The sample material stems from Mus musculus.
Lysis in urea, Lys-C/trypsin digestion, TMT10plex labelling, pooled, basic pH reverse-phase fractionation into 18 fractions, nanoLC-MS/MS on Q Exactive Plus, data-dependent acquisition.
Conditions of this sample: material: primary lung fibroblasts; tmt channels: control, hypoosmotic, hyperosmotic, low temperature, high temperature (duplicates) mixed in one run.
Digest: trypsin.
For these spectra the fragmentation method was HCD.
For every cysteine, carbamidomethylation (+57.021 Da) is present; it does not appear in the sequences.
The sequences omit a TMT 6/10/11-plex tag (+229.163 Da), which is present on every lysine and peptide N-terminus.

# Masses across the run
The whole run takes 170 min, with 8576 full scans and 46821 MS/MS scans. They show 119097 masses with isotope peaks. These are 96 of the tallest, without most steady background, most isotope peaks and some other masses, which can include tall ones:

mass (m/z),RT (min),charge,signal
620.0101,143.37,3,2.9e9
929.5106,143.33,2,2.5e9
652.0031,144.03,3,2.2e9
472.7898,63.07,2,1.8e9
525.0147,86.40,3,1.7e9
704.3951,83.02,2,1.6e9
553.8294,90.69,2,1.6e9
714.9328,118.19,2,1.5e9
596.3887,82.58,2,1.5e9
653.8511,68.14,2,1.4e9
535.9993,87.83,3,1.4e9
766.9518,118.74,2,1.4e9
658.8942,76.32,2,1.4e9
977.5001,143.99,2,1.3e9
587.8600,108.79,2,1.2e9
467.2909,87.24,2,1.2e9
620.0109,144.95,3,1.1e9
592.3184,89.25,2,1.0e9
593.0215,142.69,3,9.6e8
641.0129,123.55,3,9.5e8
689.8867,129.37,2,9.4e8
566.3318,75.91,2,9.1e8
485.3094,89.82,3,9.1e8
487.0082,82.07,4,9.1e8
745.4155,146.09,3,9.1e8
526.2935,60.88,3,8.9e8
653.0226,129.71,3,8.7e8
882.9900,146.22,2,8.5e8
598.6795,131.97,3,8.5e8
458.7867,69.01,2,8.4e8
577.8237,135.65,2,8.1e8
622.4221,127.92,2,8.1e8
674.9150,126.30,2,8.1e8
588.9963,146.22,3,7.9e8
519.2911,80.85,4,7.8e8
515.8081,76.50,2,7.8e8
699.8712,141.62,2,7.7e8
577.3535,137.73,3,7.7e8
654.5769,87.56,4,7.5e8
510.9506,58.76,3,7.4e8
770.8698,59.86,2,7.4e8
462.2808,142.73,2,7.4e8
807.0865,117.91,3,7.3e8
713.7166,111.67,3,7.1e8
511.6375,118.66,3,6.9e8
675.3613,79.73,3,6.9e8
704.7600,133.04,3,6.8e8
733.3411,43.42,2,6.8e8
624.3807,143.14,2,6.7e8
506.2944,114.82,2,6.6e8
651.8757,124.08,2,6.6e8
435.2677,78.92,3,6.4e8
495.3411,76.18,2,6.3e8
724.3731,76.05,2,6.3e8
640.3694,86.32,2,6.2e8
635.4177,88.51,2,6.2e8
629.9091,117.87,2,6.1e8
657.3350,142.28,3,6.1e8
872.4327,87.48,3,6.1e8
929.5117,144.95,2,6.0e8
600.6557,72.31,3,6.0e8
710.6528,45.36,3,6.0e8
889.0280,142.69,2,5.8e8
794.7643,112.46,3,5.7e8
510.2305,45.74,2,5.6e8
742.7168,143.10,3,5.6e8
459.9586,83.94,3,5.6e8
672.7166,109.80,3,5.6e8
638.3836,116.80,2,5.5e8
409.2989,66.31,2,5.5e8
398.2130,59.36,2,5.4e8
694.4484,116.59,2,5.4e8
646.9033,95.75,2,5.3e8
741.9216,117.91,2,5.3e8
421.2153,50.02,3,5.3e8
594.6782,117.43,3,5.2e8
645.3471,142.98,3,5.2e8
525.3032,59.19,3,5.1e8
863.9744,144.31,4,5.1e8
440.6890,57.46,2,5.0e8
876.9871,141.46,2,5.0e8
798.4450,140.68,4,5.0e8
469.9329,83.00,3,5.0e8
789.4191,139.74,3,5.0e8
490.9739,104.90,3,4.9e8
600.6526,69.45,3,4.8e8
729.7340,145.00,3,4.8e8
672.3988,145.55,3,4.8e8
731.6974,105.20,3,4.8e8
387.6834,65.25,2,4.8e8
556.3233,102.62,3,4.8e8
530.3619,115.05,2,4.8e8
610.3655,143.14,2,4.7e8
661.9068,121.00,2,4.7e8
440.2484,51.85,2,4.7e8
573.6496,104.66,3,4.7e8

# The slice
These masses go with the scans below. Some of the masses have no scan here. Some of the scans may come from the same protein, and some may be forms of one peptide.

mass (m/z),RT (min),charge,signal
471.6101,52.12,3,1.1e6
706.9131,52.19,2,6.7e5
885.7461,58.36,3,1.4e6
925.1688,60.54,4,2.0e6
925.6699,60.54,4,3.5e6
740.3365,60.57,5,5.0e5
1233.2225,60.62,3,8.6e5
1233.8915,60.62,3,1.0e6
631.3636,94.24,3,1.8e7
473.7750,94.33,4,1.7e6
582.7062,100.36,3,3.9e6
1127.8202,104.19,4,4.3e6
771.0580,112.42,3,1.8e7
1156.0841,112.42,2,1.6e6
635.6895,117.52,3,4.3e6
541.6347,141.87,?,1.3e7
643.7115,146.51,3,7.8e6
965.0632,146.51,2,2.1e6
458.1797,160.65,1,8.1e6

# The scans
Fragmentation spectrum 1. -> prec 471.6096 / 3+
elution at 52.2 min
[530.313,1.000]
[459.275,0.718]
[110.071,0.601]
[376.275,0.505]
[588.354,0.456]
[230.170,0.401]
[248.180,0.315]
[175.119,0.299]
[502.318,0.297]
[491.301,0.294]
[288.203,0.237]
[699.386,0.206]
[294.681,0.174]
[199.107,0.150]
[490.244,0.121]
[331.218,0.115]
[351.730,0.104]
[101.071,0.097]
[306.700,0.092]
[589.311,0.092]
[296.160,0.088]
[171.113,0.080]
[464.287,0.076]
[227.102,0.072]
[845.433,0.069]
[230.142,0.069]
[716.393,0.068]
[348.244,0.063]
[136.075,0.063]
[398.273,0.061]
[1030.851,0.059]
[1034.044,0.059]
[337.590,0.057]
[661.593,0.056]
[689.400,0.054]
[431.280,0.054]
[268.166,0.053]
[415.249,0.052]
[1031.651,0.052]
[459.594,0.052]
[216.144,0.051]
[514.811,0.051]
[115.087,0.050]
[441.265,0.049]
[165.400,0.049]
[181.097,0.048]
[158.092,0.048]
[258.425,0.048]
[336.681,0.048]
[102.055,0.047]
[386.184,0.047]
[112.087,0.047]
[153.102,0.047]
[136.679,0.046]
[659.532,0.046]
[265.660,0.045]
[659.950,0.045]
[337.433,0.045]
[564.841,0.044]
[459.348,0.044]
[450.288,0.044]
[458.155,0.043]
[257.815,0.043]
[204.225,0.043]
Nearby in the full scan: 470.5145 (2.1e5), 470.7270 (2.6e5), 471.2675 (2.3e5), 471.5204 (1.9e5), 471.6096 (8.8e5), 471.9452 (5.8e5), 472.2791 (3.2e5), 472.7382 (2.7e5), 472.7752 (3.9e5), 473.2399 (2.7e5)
Annotated peaks:
* 376.275 = y1
* 491.301 = y2
* 588.354 = y3
* 294.681 = y3++
* 689.400 = y4
* 331.218 = b1
* 459.275 = b2
* 530.313 = b3
* 441.265 = b2-H2O
* 431.280 = a2
* 502.318 = a3
* 171.113 = internal PT-CO
* 181.097 = internal PT-H2O
* 199.107 = internal PT
* 296.160 = internal PPT
* 101.071 = Imm-Q
* 230.170 = intact tag
Best candidate: TQAPPTPDK (prob. 99%)
Source protein: Solute carrier family 12 member 7 (Slc12a7, Q9WVL3)

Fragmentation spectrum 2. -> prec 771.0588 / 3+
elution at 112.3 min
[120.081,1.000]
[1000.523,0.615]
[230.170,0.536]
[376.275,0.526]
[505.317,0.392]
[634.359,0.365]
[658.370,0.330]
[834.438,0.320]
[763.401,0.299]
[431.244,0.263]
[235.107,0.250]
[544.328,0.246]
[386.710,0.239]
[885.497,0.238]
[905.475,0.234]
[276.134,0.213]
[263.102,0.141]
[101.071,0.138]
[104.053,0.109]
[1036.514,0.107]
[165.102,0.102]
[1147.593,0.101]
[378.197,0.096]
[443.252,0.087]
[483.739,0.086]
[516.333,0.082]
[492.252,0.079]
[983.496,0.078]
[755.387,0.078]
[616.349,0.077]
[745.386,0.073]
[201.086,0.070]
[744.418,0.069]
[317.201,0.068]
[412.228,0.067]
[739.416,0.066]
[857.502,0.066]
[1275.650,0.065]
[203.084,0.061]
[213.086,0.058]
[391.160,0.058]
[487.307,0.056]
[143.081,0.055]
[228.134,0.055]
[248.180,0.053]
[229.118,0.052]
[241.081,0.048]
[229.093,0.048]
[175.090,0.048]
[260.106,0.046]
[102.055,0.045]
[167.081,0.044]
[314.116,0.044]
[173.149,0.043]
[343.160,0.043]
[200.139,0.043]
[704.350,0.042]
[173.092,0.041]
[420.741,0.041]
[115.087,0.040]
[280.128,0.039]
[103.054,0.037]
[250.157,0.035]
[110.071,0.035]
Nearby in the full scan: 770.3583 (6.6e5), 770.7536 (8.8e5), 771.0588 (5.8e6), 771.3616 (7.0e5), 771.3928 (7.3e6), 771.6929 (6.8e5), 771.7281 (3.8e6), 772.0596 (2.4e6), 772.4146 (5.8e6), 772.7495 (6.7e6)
Annotated peaks:
* 376.275 = y1
* 505.317 = y2
* 634.359 = y3
* 763.401 = y4
* 834.438 = y5
* 905.475 = y6
* 1036.514 = y7
* 317.201 = b1
* 431.244 = b2
* 544.328 = b3
* 658.370 = b4
* 885.497 = b6
* 1000.523 = b7
* 1147.593 = b8
* 1275.650 = b9
* 487.307 = y2-H2O
* 616.349 = y3-H2O
* 745.386 = y4-H2O
* 755.387 = b5-NH3
* 983.496 = b7-NH3
* 516.333 = a3
* 857.502 = a6
* 115.087 = internal AA-CO
* 143.081 = internal AA
* 173.092 = internal AE-CO
* 175.090 = internal MA-CO
* 200.139 = internal NL-CO
* 201.086 = internal AE
* 203.084 = internal MA
* 228.134 = internal NL
* 229.093 = internal NN
* 229.118 = internal ID
* 235.107 = internal DF-CO
* 260.106 = internal QM
* 263.102 = internal DF
* 276.134 = internal FQ
* 343.160 = internal NID
* 391.160 = internal DFQ
* 101.071 = Imm-Q
* 102.055 = Imm-E
* 104.053 = Imm-M
* 120.081 = Imm-F
* 230.170 = intact tag
Best candidate: SNLNNIDFQMAAEEEK (prob. 99%)
Source protein: Adenylosuccinate lyase (Adsl, P54822)

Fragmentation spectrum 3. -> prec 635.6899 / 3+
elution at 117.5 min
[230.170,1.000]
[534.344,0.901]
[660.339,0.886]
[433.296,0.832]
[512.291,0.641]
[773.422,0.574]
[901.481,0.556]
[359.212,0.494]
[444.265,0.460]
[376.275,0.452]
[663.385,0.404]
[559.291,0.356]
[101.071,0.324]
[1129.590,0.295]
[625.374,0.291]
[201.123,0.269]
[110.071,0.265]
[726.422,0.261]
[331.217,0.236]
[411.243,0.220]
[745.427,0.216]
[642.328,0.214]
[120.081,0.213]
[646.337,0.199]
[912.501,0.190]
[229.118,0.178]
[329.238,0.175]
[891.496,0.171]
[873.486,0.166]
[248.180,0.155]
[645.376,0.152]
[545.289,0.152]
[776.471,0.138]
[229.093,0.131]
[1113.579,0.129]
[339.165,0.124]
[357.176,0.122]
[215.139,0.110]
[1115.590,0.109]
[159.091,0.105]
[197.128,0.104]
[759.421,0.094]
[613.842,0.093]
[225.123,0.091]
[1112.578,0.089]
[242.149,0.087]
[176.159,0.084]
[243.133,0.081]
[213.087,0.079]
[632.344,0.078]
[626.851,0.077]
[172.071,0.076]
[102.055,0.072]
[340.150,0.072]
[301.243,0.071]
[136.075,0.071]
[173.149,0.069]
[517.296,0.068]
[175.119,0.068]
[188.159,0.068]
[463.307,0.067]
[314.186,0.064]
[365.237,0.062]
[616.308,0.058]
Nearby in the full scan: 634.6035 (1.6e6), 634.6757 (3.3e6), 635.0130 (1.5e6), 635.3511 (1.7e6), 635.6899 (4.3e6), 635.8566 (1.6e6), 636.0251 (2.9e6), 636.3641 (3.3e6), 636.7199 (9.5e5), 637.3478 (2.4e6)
Annotated peaks:
* 376.275 = y1
* 433.296 = y2
* 534.344 = y3
* 663.385 = y4
* 776.471 = y5
* 891.496 = y6
* 329.238 = b1
* 444.265 = b2
* 559.291 = b3
* 660.339 = b4
* 773.422 = b5
* 901.481 = b6
* 1129.590 = b8
* 645.376 = y4-H2O
* 873.486 = y6-H2O
* 642.328 = b4-H2O
* 301.243 = a1
* 632.344 = a4
* 745.427 = a5
* 197.128 = internal TI-H2O
* 201.123 = internal ID-CO
* 215.139 = internal TI
* 225.123 = internal LE-H2O
* 229.118 = internal ID
* 242.149 = internal IQ
* 243.133 = internal LE
* 357.176 = internal QID
* 101.071 = Imm-Q
* 102.055 = Imm-E
* 230.170 = intact tag
Best candidate: VN(deam)DTIQIDLETGK (prob. 99%)
Source protein: Small ribosomal subunit protein eS4 (Rps4x, P62702)

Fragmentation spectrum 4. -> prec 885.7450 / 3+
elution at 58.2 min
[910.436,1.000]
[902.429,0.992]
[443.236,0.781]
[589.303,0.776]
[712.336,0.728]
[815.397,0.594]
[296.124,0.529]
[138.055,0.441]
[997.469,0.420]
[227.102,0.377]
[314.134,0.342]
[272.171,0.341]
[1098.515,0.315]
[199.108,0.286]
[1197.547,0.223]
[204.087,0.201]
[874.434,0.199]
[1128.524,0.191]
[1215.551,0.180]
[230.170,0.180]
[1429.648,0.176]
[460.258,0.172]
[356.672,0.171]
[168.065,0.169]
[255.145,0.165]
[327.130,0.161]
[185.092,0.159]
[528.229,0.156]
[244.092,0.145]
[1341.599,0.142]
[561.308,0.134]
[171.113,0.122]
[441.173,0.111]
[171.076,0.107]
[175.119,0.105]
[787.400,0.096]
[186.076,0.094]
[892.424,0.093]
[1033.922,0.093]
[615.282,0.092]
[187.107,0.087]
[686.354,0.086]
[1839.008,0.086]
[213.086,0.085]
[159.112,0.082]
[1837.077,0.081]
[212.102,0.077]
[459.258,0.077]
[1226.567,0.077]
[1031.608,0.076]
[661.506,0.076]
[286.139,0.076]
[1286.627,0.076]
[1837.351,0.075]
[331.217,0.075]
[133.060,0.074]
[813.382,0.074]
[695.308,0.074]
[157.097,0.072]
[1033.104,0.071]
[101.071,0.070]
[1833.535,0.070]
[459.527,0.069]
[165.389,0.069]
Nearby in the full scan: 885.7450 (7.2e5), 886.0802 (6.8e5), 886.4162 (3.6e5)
Annotated peaks:
* 175.119 = y1
* 272.171 = y2
* 443.236 = y4
* 615.282 = y6
* 712.336 = y7
* 356.672 = y7++
* 813.382 = y8
* 910.436 = y9
* 997.469 = y10
* 1098.515 = y11
* 1226.567 = y12
* 1341.599 = y13
* 331.217 = b1
* 460.258 = b2
* 589.303 = b3
* 686.354 = b4
* 815.397 = b5
* 902.429 = b6
* 1128.524 = b8
* 1215.551 = b9
* 1429.648 = b11
* 255.145 = y2-NH3
* 695.308 = y7-NH3
* 892.424 = y9-H2O
* 1197.547 = b9-H2O
* 561.308 = a3
* 787.400 = a5
* 874.434 = a6
* 157.097 = internal SP-CO
* 159.112 = internal SV-CO
* 171.113 = internal PT-CO
* 185.092 = internal SP
* 187.107 = internal SV
* 199.108 = internal PT
* 212.102 = internal NP
* 227.102 = internal EP
* 244.092 = internal DQ
* 286.139 = internal TSP
* 296.124 = internal PES-H2O
* 314.134 = internal PES
* 327.130 = internal PGDG
* 441.173 = internal PGDGN
* 528.229 = internal PESVD
* 101.071 = Imm-Q
* 230.170 = intact tag
Best candidate: TEEPESPESVDQTSPTPGDGNPR (prob. 99%)
Source protein: Solute carrier family 12 member 7 (Slc12a7, Q9WVL3)

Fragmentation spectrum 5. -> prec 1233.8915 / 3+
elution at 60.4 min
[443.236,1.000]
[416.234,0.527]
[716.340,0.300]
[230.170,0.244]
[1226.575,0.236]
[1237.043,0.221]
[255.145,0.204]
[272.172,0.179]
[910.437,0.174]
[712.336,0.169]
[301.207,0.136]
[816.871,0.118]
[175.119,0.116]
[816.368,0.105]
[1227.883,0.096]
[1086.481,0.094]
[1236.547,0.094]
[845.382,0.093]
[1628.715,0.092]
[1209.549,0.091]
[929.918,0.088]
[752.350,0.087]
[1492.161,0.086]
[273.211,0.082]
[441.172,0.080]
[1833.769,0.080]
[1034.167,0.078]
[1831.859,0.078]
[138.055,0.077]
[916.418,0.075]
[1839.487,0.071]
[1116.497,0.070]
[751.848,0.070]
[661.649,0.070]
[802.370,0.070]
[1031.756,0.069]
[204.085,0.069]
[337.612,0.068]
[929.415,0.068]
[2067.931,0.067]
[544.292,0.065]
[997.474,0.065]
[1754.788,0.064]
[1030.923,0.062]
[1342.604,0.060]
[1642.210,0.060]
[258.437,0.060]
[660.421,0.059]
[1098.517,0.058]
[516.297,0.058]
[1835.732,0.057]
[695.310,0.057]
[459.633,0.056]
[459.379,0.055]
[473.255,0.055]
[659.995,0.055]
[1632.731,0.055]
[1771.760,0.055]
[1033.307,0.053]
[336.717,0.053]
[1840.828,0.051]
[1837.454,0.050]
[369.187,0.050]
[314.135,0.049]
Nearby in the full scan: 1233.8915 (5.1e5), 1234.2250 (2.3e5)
Annotated peaks:
* 175.119 = y1
* 272.172 = y2
* 443.236 = y4
* 712.336 = y7
* 910.437 = y9
* 997.474 = y10
* 1098.517 = y11
* 1226.575 = y12
* 1840.828 = y18
* 301.207 = b1
* 416.234 = b2
* 473.255 = b3
* 544.292 = b4
* 716.340 = b6
* 845.382 = b7
* 916.418 = b8
* 1116.497 = b10
* 751.848 = b13++
* 816.368 = b14++
* 929.415 = b16++
* 1236.547 = b22++
* 255.145 = y2-NH3
* 369.187 = y3-NH3
* 695.310 = y7-NH3
* 1209.549 = y12-NH3
* 273.211 = a1
* 516.297 = a4
* 314.135 = internal PES
* 441.172 = internal PGDGN
* 230.170 = intact tag
* 752.350 = b13++ 13C
* 816.871 = b14++ 13C
* 929.918 = b16++ 13C
* 1237.043 = b22++ 13C
Best candidate: ADGAGDEAAERTEEPESPESVDQTSPTPGDGNPR isolated at M+2 (prob. 99%)
Source protein: Solute carrier family 12 member 7 (Slc12a7, Q9WVL3)

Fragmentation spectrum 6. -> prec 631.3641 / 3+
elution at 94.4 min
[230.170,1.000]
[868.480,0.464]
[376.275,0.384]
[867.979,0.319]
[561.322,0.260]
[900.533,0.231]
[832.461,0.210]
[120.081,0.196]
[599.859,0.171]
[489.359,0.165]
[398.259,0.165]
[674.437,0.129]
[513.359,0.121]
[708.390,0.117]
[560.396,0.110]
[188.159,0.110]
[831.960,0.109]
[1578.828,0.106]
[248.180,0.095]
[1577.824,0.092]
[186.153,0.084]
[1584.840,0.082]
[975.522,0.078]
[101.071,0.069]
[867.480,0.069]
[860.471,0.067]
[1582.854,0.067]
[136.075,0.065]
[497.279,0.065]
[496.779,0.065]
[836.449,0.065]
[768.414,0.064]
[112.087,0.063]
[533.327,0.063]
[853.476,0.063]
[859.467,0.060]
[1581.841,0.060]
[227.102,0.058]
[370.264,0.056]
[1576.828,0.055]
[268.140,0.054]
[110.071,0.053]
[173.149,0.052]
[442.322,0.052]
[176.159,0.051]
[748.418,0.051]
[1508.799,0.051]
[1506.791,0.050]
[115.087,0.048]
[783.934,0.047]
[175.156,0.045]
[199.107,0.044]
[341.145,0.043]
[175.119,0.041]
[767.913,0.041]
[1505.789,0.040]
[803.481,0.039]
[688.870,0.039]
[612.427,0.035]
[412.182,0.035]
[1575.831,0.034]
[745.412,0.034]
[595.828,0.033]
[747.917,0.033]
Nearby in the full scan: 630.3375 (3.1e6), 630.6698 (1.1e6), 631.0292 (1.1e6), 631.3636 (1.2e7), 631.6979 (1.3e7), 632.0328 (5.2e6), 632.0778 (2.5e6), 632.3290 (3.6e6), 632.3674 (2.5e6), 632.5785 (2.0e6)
Annotated peaks:
* 376.275 = y1
* 489.359 = y2
* 560.396 = y3
* 674.437 = y4
* 803.481 = y5
* 900.533 = y6
* 747.917 = y10++
* 398.259 = b2
* 561.322 = b3
* 708.390 = b4
* 836.449 = b5
* 496.779 = b6++
* 975.522 = b6-NH3
* 370.264 = a2
* 533.327 = a3
* 341.145 = internal PEN
* 412.182 = internal PENA
* 101.071 = Imm-Q
* 112.087 = Imm-R-NH3
* 120.081 = Imm-F
* 136.075 = Imm-Y
* 230.170 = intact tag
* 497.279 = b6++ 13C
* 748.418 = y10++ 13C
Best candidate: PAYFQRPENALK (prob. 99%)
Source protein: Eukaryotic translation initiation factor 3 subunit A (Eif3a, P23116)

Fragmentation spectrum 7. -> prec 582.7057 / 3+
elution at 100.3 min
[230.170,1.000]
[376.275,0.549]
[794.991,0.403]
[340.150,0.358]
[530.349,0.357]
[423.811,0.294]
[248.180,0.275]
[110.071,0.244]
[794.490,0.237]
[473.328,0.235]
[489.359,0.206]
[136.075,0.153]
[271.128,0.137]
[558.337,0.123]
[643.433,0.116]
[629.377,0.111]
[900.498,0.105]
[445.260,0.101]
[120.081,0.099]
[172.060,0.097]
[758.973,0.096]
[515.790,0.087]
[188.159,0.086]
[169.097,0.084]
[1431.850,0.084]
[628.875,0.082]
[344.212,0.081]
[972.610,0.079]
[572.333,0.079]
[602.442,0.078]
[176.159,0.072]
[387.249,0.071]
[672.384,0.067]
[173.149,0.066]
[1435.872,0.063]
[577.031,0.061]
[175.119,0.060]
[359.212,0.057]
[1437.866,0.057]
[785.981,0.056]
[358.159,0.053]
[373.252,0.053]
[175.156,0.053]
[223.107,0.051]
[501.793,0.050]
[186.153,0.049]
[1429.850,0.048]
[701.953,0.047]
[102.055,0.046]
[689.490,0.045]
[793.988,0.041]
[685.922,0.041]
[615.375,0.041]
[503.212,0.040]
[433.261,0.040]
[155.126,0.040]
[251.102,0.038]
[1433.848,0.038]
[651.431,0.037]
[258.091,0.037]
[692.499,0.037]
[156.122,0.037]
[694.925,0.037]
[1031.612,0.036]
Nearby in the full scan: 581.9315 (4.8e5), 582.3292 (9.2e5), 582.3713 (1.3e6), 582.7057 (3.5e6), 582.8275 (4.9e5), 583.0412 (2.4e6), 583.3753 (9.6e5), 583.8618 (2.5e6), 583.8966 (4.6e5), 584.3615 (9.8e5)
Annotated peaks:
* 376.275 = y1
* 489.359 = y2
* 423.811 = y3++
* 651.431 = y7++
* 701.953 = y8++
* 344.212 = b1
* 445.260 = b2
* 672.384 = b4
* 900.498 = b6
* 629.377 = b7++
* 685.922 = b8++
* 530.349 = a3
* 577.031 = precursor-NH3+++
* 230.170 = intact tag
Best candidate: NTLNIDKLK (prob. 99%)
Source protein: Nucleoporin p58/p45 (Nup58, Q8R332)

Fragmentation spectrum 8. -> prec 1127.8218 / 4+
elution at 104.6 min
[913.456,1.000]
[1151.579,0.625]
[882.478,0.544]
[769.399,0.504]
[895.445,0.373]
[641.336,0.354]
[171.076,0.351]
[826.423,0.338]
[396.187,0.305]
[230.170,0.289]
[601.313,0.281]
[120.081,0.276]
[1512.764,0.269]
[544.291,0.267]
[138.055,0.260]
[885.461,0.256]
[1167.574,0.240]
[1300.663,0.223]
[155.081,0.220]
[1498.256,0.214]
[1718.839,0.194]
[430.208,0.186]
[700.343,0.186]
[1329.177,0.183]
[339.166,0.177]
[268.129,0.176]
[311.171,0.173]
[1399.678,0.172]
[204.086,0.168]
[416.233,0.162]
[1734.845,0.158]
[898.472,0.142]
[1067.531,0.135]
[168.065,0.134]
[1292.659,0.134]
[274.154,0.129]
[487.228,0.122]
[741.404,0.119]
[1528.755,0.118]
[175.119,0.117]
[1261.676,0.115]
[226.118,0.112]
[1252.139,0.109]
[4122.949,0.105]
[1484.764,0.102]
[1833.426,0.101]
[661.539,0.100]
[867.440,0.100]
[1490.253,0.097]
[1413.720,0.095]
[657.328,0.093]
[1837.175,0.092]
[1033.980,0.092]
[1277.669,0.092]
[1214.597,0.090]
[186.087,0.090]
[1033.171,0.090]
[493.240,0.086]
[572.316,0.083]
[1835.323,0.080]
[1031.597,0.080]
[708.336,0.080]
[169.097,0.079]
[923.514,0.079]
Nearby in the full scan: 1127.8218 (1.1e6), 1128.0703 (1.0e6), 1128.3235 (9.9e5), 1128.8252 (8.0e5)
Annotated peaks: -
Best candidate: not identified

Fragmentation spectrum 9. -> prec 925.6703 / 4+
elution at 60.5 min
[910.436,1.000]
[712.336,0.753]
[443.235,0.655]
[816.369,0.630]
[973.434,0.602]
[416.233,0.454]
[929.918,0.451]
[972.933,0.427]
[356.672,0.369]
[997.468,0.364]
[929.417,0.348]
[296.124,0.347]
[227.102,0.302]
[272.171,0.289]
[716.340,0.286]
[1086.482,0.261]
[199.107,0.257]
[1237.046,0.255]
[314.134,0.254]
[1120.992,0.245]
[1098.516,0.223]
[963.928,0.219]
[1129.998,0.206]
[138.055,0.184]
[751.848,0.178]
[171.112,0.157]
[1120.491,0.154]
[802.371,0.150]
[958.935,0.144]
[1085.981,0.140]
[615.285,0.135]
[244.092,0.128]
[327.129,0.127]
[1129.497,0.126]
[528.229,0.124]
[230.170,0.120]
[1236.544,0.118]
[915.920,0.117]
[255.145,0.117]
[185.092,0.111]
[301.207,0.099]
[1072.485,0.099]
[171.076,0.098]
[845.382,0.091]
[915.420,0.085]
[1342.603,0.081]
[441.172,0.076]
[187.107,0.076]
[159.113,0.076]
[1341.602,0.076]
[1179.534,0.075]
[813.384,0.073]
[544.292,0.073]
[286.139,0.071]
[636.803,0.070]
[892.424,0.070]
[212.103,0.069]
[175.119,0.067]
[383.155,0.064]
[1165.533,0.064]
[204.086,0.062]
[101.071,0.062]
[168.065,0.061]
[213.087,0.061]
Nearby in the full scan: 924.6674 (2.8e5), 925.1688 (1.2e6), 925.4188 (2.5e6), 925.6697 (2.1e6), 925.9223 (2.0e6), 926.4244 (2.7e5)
Annotated peaks:
* 175.119 = y1
* 272.171 = y2
* 443.235 = y4
* 615.285 = y6
* 712.336 = y7
* 356.672 = y7++
* 813.384 = y8
* 910.436 = y9
* 997.468 = y10
* 1098.516 = y11
* 1341.602 = y13
* 301.207 = b1
* 416.233 = b2
* 544.292 = b4
* 716.340 = b6
* 845.382 = b7
* 636.803 = b11++
* 751.848 = b13++
* 816.369 = b14++
* 929.417 = b16++
* 972.933 = b17++
* 1085.981 = b19++
* 1129.497 = b20++
* 1236.544 = b22++
* 255.145 = y2-NH3
* 892.424 = y9-H2O
* 963.928 = b17-H2O++
* 1120.491 = b20-H2O++
* 1120.992 = b20-NH3++
* 159.113 = internal SV-CO
* 171.112 = internal PT-CO
* 185.092 = internal SP
* 187.107 = internal SV
* 199.107 = internal PT
* 212.103 = internal NP
* 227.102 = internal EP
* 244.092 = internal DQ
* 286.139 = internal TSP
* 296.124 = internal PES-H2O
* 314.134 = internal PES
* 327.129 = internal PGDG
* 441.172 = internal PGDGN
* 528.229 = internal PESVD
* 101.071 = Imm-Q
* 230.170 = intact tag
* 929.918 = b16++ 13C
* 973.434 = b17++ 13C
* 1086.482 = b19++ 13C
* 1129.998 = b20++ 13C
* 1237.046 = b22++ 13C
* 1342.603 = y13 13C
Best candidate: ADGAGDEAAERTEEPESPESVDQTSPTPGDGNPR isolated at M+2 (prob. 99%)
Source protein: Solute carrier family 12 member 7 (Slc12a7, Q9WVL3)

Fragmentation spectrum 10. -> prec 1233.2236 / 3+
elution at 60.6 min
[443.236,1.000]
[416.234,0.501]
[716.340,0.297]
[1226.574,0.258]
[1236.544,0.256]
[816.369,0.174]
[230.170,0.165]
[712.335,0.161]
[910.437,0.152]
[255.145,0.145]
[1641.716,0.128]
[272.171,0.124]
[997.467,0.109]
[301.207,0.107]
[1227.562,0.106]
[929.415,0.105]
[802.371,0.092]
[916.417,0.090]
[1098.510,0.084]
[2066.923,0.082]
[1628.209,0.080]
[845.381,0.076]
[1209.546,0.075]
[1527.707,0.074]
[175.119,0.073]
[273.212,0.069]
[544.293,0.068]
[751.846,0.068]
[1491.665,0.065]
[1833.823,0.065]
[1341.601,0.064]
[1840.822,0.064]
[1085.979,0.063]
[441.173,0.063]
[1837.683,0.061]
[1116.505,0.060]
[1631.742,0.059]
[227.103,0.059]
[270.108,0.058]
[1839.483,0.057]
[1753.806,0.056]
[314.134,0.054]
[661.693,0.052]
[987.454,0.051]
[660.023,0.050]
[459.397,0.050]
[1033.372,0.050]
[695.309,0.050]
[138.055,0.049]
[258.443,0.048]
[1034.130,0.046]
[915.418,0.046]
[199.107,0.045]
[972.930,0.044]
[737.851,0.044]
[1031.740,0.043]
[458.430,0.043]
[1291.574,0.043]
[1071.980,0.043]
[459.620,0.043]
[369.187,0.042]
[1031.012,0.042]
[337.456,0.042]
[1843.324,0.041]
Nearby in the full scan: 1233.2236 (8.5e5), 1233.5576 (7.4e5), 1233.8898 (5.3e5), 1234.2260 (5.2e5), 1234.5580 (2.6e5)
Against scan 4, the neutral mass is about 1042.44 Da heavier. Shared peaks include scan 4's y2, y4, y7, y9, y10, y11, y12 and y13. Moved by the same mass: scan 4's b3 to 1631.742 (b14 here).
Annotated peaks:
* 175.119 = y1
* 272.171 = y2
* 443.236 = y4
* 712.335 = y7
* 910.437 = y9
* 997.467 = y10
* 1098.510 = y11
* 1226.574 = y12
* 1341.601 = y13
* 1527.707 = y15
* 1753.806 = y17
* 1840.822 = y18
* 2066.923 = y20
* 1291.574 = y24++
* 1491.665 = y28++
* 1641.716 = y32++
* 301.207 = b1
* 416.234 = b2
* 544.293 = b4
* 716.340 = b6
* 845.381 = b7
* 916.417 = b8
* 987.454 = b9
* 1116.505 = b10
* 751.846 = b13++
* 1631.742 = b14
* 816.369 = b14++
* 929.415 = b16++
* 972.930 = b17++
* 1085.979 = b19++
* 1236.544 = b22++
* 1628.209 = b30++
* 255.145 = y2-NH3
* 369.187 = y3-NH3
* 695.309 = y7-NH3
* 1209.546 = y12-NH3
* 273.212 = a1
* 199.107 = internal PT
* 227.103 = internal EP
* 270.108 = internal PGD
* 314.134 = internal PES
* 441.173 = internal PGDGN
* 230.170 = intact tag
Best candidate: ADGAGDEAAERTEEPESPESVDQTSPTPGDGNPR (prob. 99%)
Source protein: Solute carrier family 12 member 7 (Slc12a7, Q9WVL3)

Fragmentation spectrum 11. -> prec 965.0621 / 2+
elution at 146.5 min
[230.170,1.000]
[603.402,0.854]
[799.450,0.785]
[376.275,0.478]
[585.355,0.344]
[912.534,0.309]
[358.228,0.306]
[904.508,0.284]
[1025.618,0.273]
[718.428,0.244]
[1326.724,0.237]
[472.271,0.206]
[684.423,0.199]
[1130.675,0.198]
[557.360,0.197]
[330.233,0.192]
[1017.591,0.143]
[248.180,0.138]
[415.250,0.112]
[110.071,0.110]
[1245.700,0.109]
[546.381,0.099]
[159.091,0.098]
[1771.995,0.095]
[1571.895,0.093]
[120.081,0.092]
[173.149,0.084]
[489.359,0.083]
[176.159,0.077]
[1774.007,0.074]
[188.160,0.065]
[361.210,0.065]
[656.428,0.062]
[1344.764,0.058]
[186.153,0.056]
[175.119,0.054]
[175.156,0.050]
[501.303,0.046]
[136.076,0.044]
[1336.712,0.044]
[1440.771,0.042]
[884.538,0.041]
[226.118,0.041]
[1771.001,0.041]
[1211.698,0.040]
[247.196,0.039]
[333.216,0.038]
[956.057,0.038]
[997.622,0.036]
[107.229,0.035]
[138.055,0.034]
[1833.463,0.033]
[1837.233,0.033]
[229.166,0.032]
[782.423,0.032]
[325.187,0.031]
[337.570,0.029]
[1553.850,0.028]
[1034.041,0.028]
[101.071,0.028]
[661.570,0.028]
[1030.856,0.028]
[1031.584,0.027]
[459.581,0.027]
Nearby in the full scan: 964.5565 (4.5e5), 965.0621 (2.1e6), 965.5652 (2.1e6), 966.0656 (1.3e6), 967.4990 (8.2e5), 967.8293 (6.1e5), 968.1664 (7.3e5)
Annotated peaks:
* 376.275 = y1
* 489.359 = y2
* 546.381 = y3
* 603.402 = y4
* 718.428 = y5
* 904.508 = y6
* 1017.591 = y7
* 1130.675 = y8
* 1245.700 = y9
* 1344.764 = y10
* 1571.895 = y13
* 358.228 = b1
* 415.250 = b2
* 472.271 = b3
* 585.355 = b4
* 684.423 = b5
* 799.450 = b6
* 912.534 = b7
* 1025.618 = b8
* 1211.698 = b9
* 1326.724 = b10
* 1440.771 = b12
* 1553.850 = b13
* 782.423 = b6-NH3
* 330.233 = a1
* 557.360 = a4
* 656.428 = a5
* 884.538 = a7
* 997.622 = a8
* 956.057 = precursor-H2O++
* 101.071 = Imm-Q
* 159.091 = Imm-W
* 230.170 = intact tag
Best candidate: QGGLVDLLWDGGLK (prob. 99%)
Source protein: Glycerol-3-phosphate acyltransferase 4 (Gpat4, Q8K2C8)

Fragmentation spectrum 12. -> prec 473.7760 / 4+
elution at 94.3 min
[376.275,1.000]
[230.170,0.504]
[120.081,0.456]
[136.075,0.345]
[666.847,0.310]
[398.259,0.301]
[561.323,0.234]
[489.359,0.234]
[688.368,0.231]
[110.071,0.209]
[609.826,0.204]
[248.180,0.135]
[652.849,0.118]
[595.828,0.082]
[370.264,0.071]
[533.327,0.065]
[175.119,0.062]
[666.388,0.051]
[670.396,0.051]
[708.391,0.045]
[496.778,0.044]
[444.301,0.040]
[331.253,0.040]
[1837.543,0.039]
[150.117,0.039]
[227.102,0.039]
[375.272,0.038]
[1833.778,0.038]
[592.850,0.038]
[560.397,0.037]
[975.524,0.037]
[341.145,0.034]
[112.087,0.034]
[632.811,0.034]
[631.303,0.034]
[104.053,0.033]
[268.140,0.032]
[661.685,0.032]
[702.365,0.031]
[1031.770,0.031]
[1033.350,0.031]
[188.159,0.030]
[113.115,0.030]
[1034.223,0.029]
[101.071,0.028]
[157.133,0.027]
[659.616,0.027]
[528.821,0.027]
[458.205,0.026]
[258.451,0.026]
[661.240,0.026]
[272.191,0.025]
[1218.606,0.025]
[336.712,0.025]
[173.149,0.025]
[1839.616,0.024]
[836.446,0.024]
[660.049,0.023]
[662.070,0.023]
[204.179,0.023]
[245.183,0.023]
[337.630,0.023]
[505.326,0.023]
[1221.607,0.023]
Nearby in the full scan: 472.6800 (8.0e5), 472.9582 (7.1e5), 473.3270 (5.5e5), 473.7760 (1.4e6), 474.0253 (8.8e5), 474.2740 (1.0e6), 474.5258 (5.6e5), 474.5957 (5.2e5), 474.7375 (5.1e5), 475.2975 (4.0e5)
Same neutral mass as scan 6, at another charge and at about the same time. Shared peaks include scan 6's b2, b3, b4, b5, b6++, y1, y2 and y3.
Annotated peaks:
* 376.275 = y1
* 489.359 = y2
* 245.183 = y2++
* 560.397 = y3
* 528.821 = y7++
* 592.850 = y8++
* 666.388 = y9++
* 398.259 = b2
* 561.323 = b3
* 708.391 = b4
* 836.446 = b5
* 496.778 = b6++
* 609.826 = b8++
* 666.847 = b9++
* 702.365 = b10++
* 272.191 = y3-NH3++
* 975.524 = b6-NH3
* 370.264 = a2
* 533.327 = a3
* 227.102 = internal PE
* 341.145 = internal PEN
* 101.071 = Imm-Q
* 112.087 = Imm-R-NH3
* 120.081 = Imm-F
* 136.075 = Imm-Y
* 230.170 = intact tag
Best candidate: PAYFQRPENALK (prob. 99%)
Source protein: Eukaryotic translation initiation factor 3 subunit A (Eif3a, P23116)

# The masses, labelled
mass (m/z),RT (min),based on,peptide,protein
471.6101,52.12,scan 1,TQAPPTPDK,Slc12a7
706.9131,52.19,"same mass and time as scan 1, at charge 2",TQAPPTPDK,Slc12a7
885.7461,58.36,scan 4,TEEPESPESVDQTSPTPGDGNPR,Slc12a7
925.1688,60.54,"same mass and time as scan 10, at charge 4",ADGAGDEAAERTEEPESPESVDQTSPTPGDGNPR,Slc12a7
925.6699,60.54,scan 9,ADGAGDEAAERTEEPESPESVDQTSPTPGDGNPR isolated at M+2,Slc12a7
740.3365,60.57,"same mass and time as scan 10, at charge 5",ADGAGDEAAERTEEPESPESVDQTSPTPGDGNPR,Slc12a7
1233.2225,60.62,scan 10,ADGAGDEAAERTEEPESPESVDQTSPTPGDGNPR,Slc12a7
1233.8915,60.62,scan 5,ADGAGDEAAERTEEPESPESVDQTSPTPGDGNPR isolated at M+2,Slc12a7
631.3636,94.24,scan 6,PAYFQRPENALK,Eif3a
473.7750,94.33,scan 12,PAYFQRPENALK,Eif3a
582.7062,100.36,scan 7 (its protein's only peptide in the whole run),NTLNIDKLK,Nup58 (rests on one peptide)
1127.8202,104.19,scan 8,unassigned,-
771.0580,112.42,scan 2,SNLNNIDFQMAAEEEK,Adsl
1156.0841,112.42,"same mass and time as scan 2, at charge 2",SNLNNIDFQMAAEEEK,Adsl
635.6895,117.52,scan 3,VN(deam)DTIQIDLETGK,Rps4x
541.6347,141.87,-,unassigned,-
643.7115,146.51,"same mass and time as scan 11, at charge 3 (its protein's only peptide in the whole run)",QGGLVDLLWDGGLK,Gpat4 (rests on one peptide)
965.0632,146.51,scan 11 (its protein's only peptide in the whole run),QGGLVDLLWDGGLK,Gpat4 (rests on one peptide)
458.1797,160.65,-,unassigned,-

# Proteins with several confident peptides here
- Scans 1, 4, 5, 9 and 10: 3 peptides of Solute carrier family 12 member 7 (Slc12a7, Q9WVL3). These scans cover residues 14-47 and 968-976 of its 1083 residues.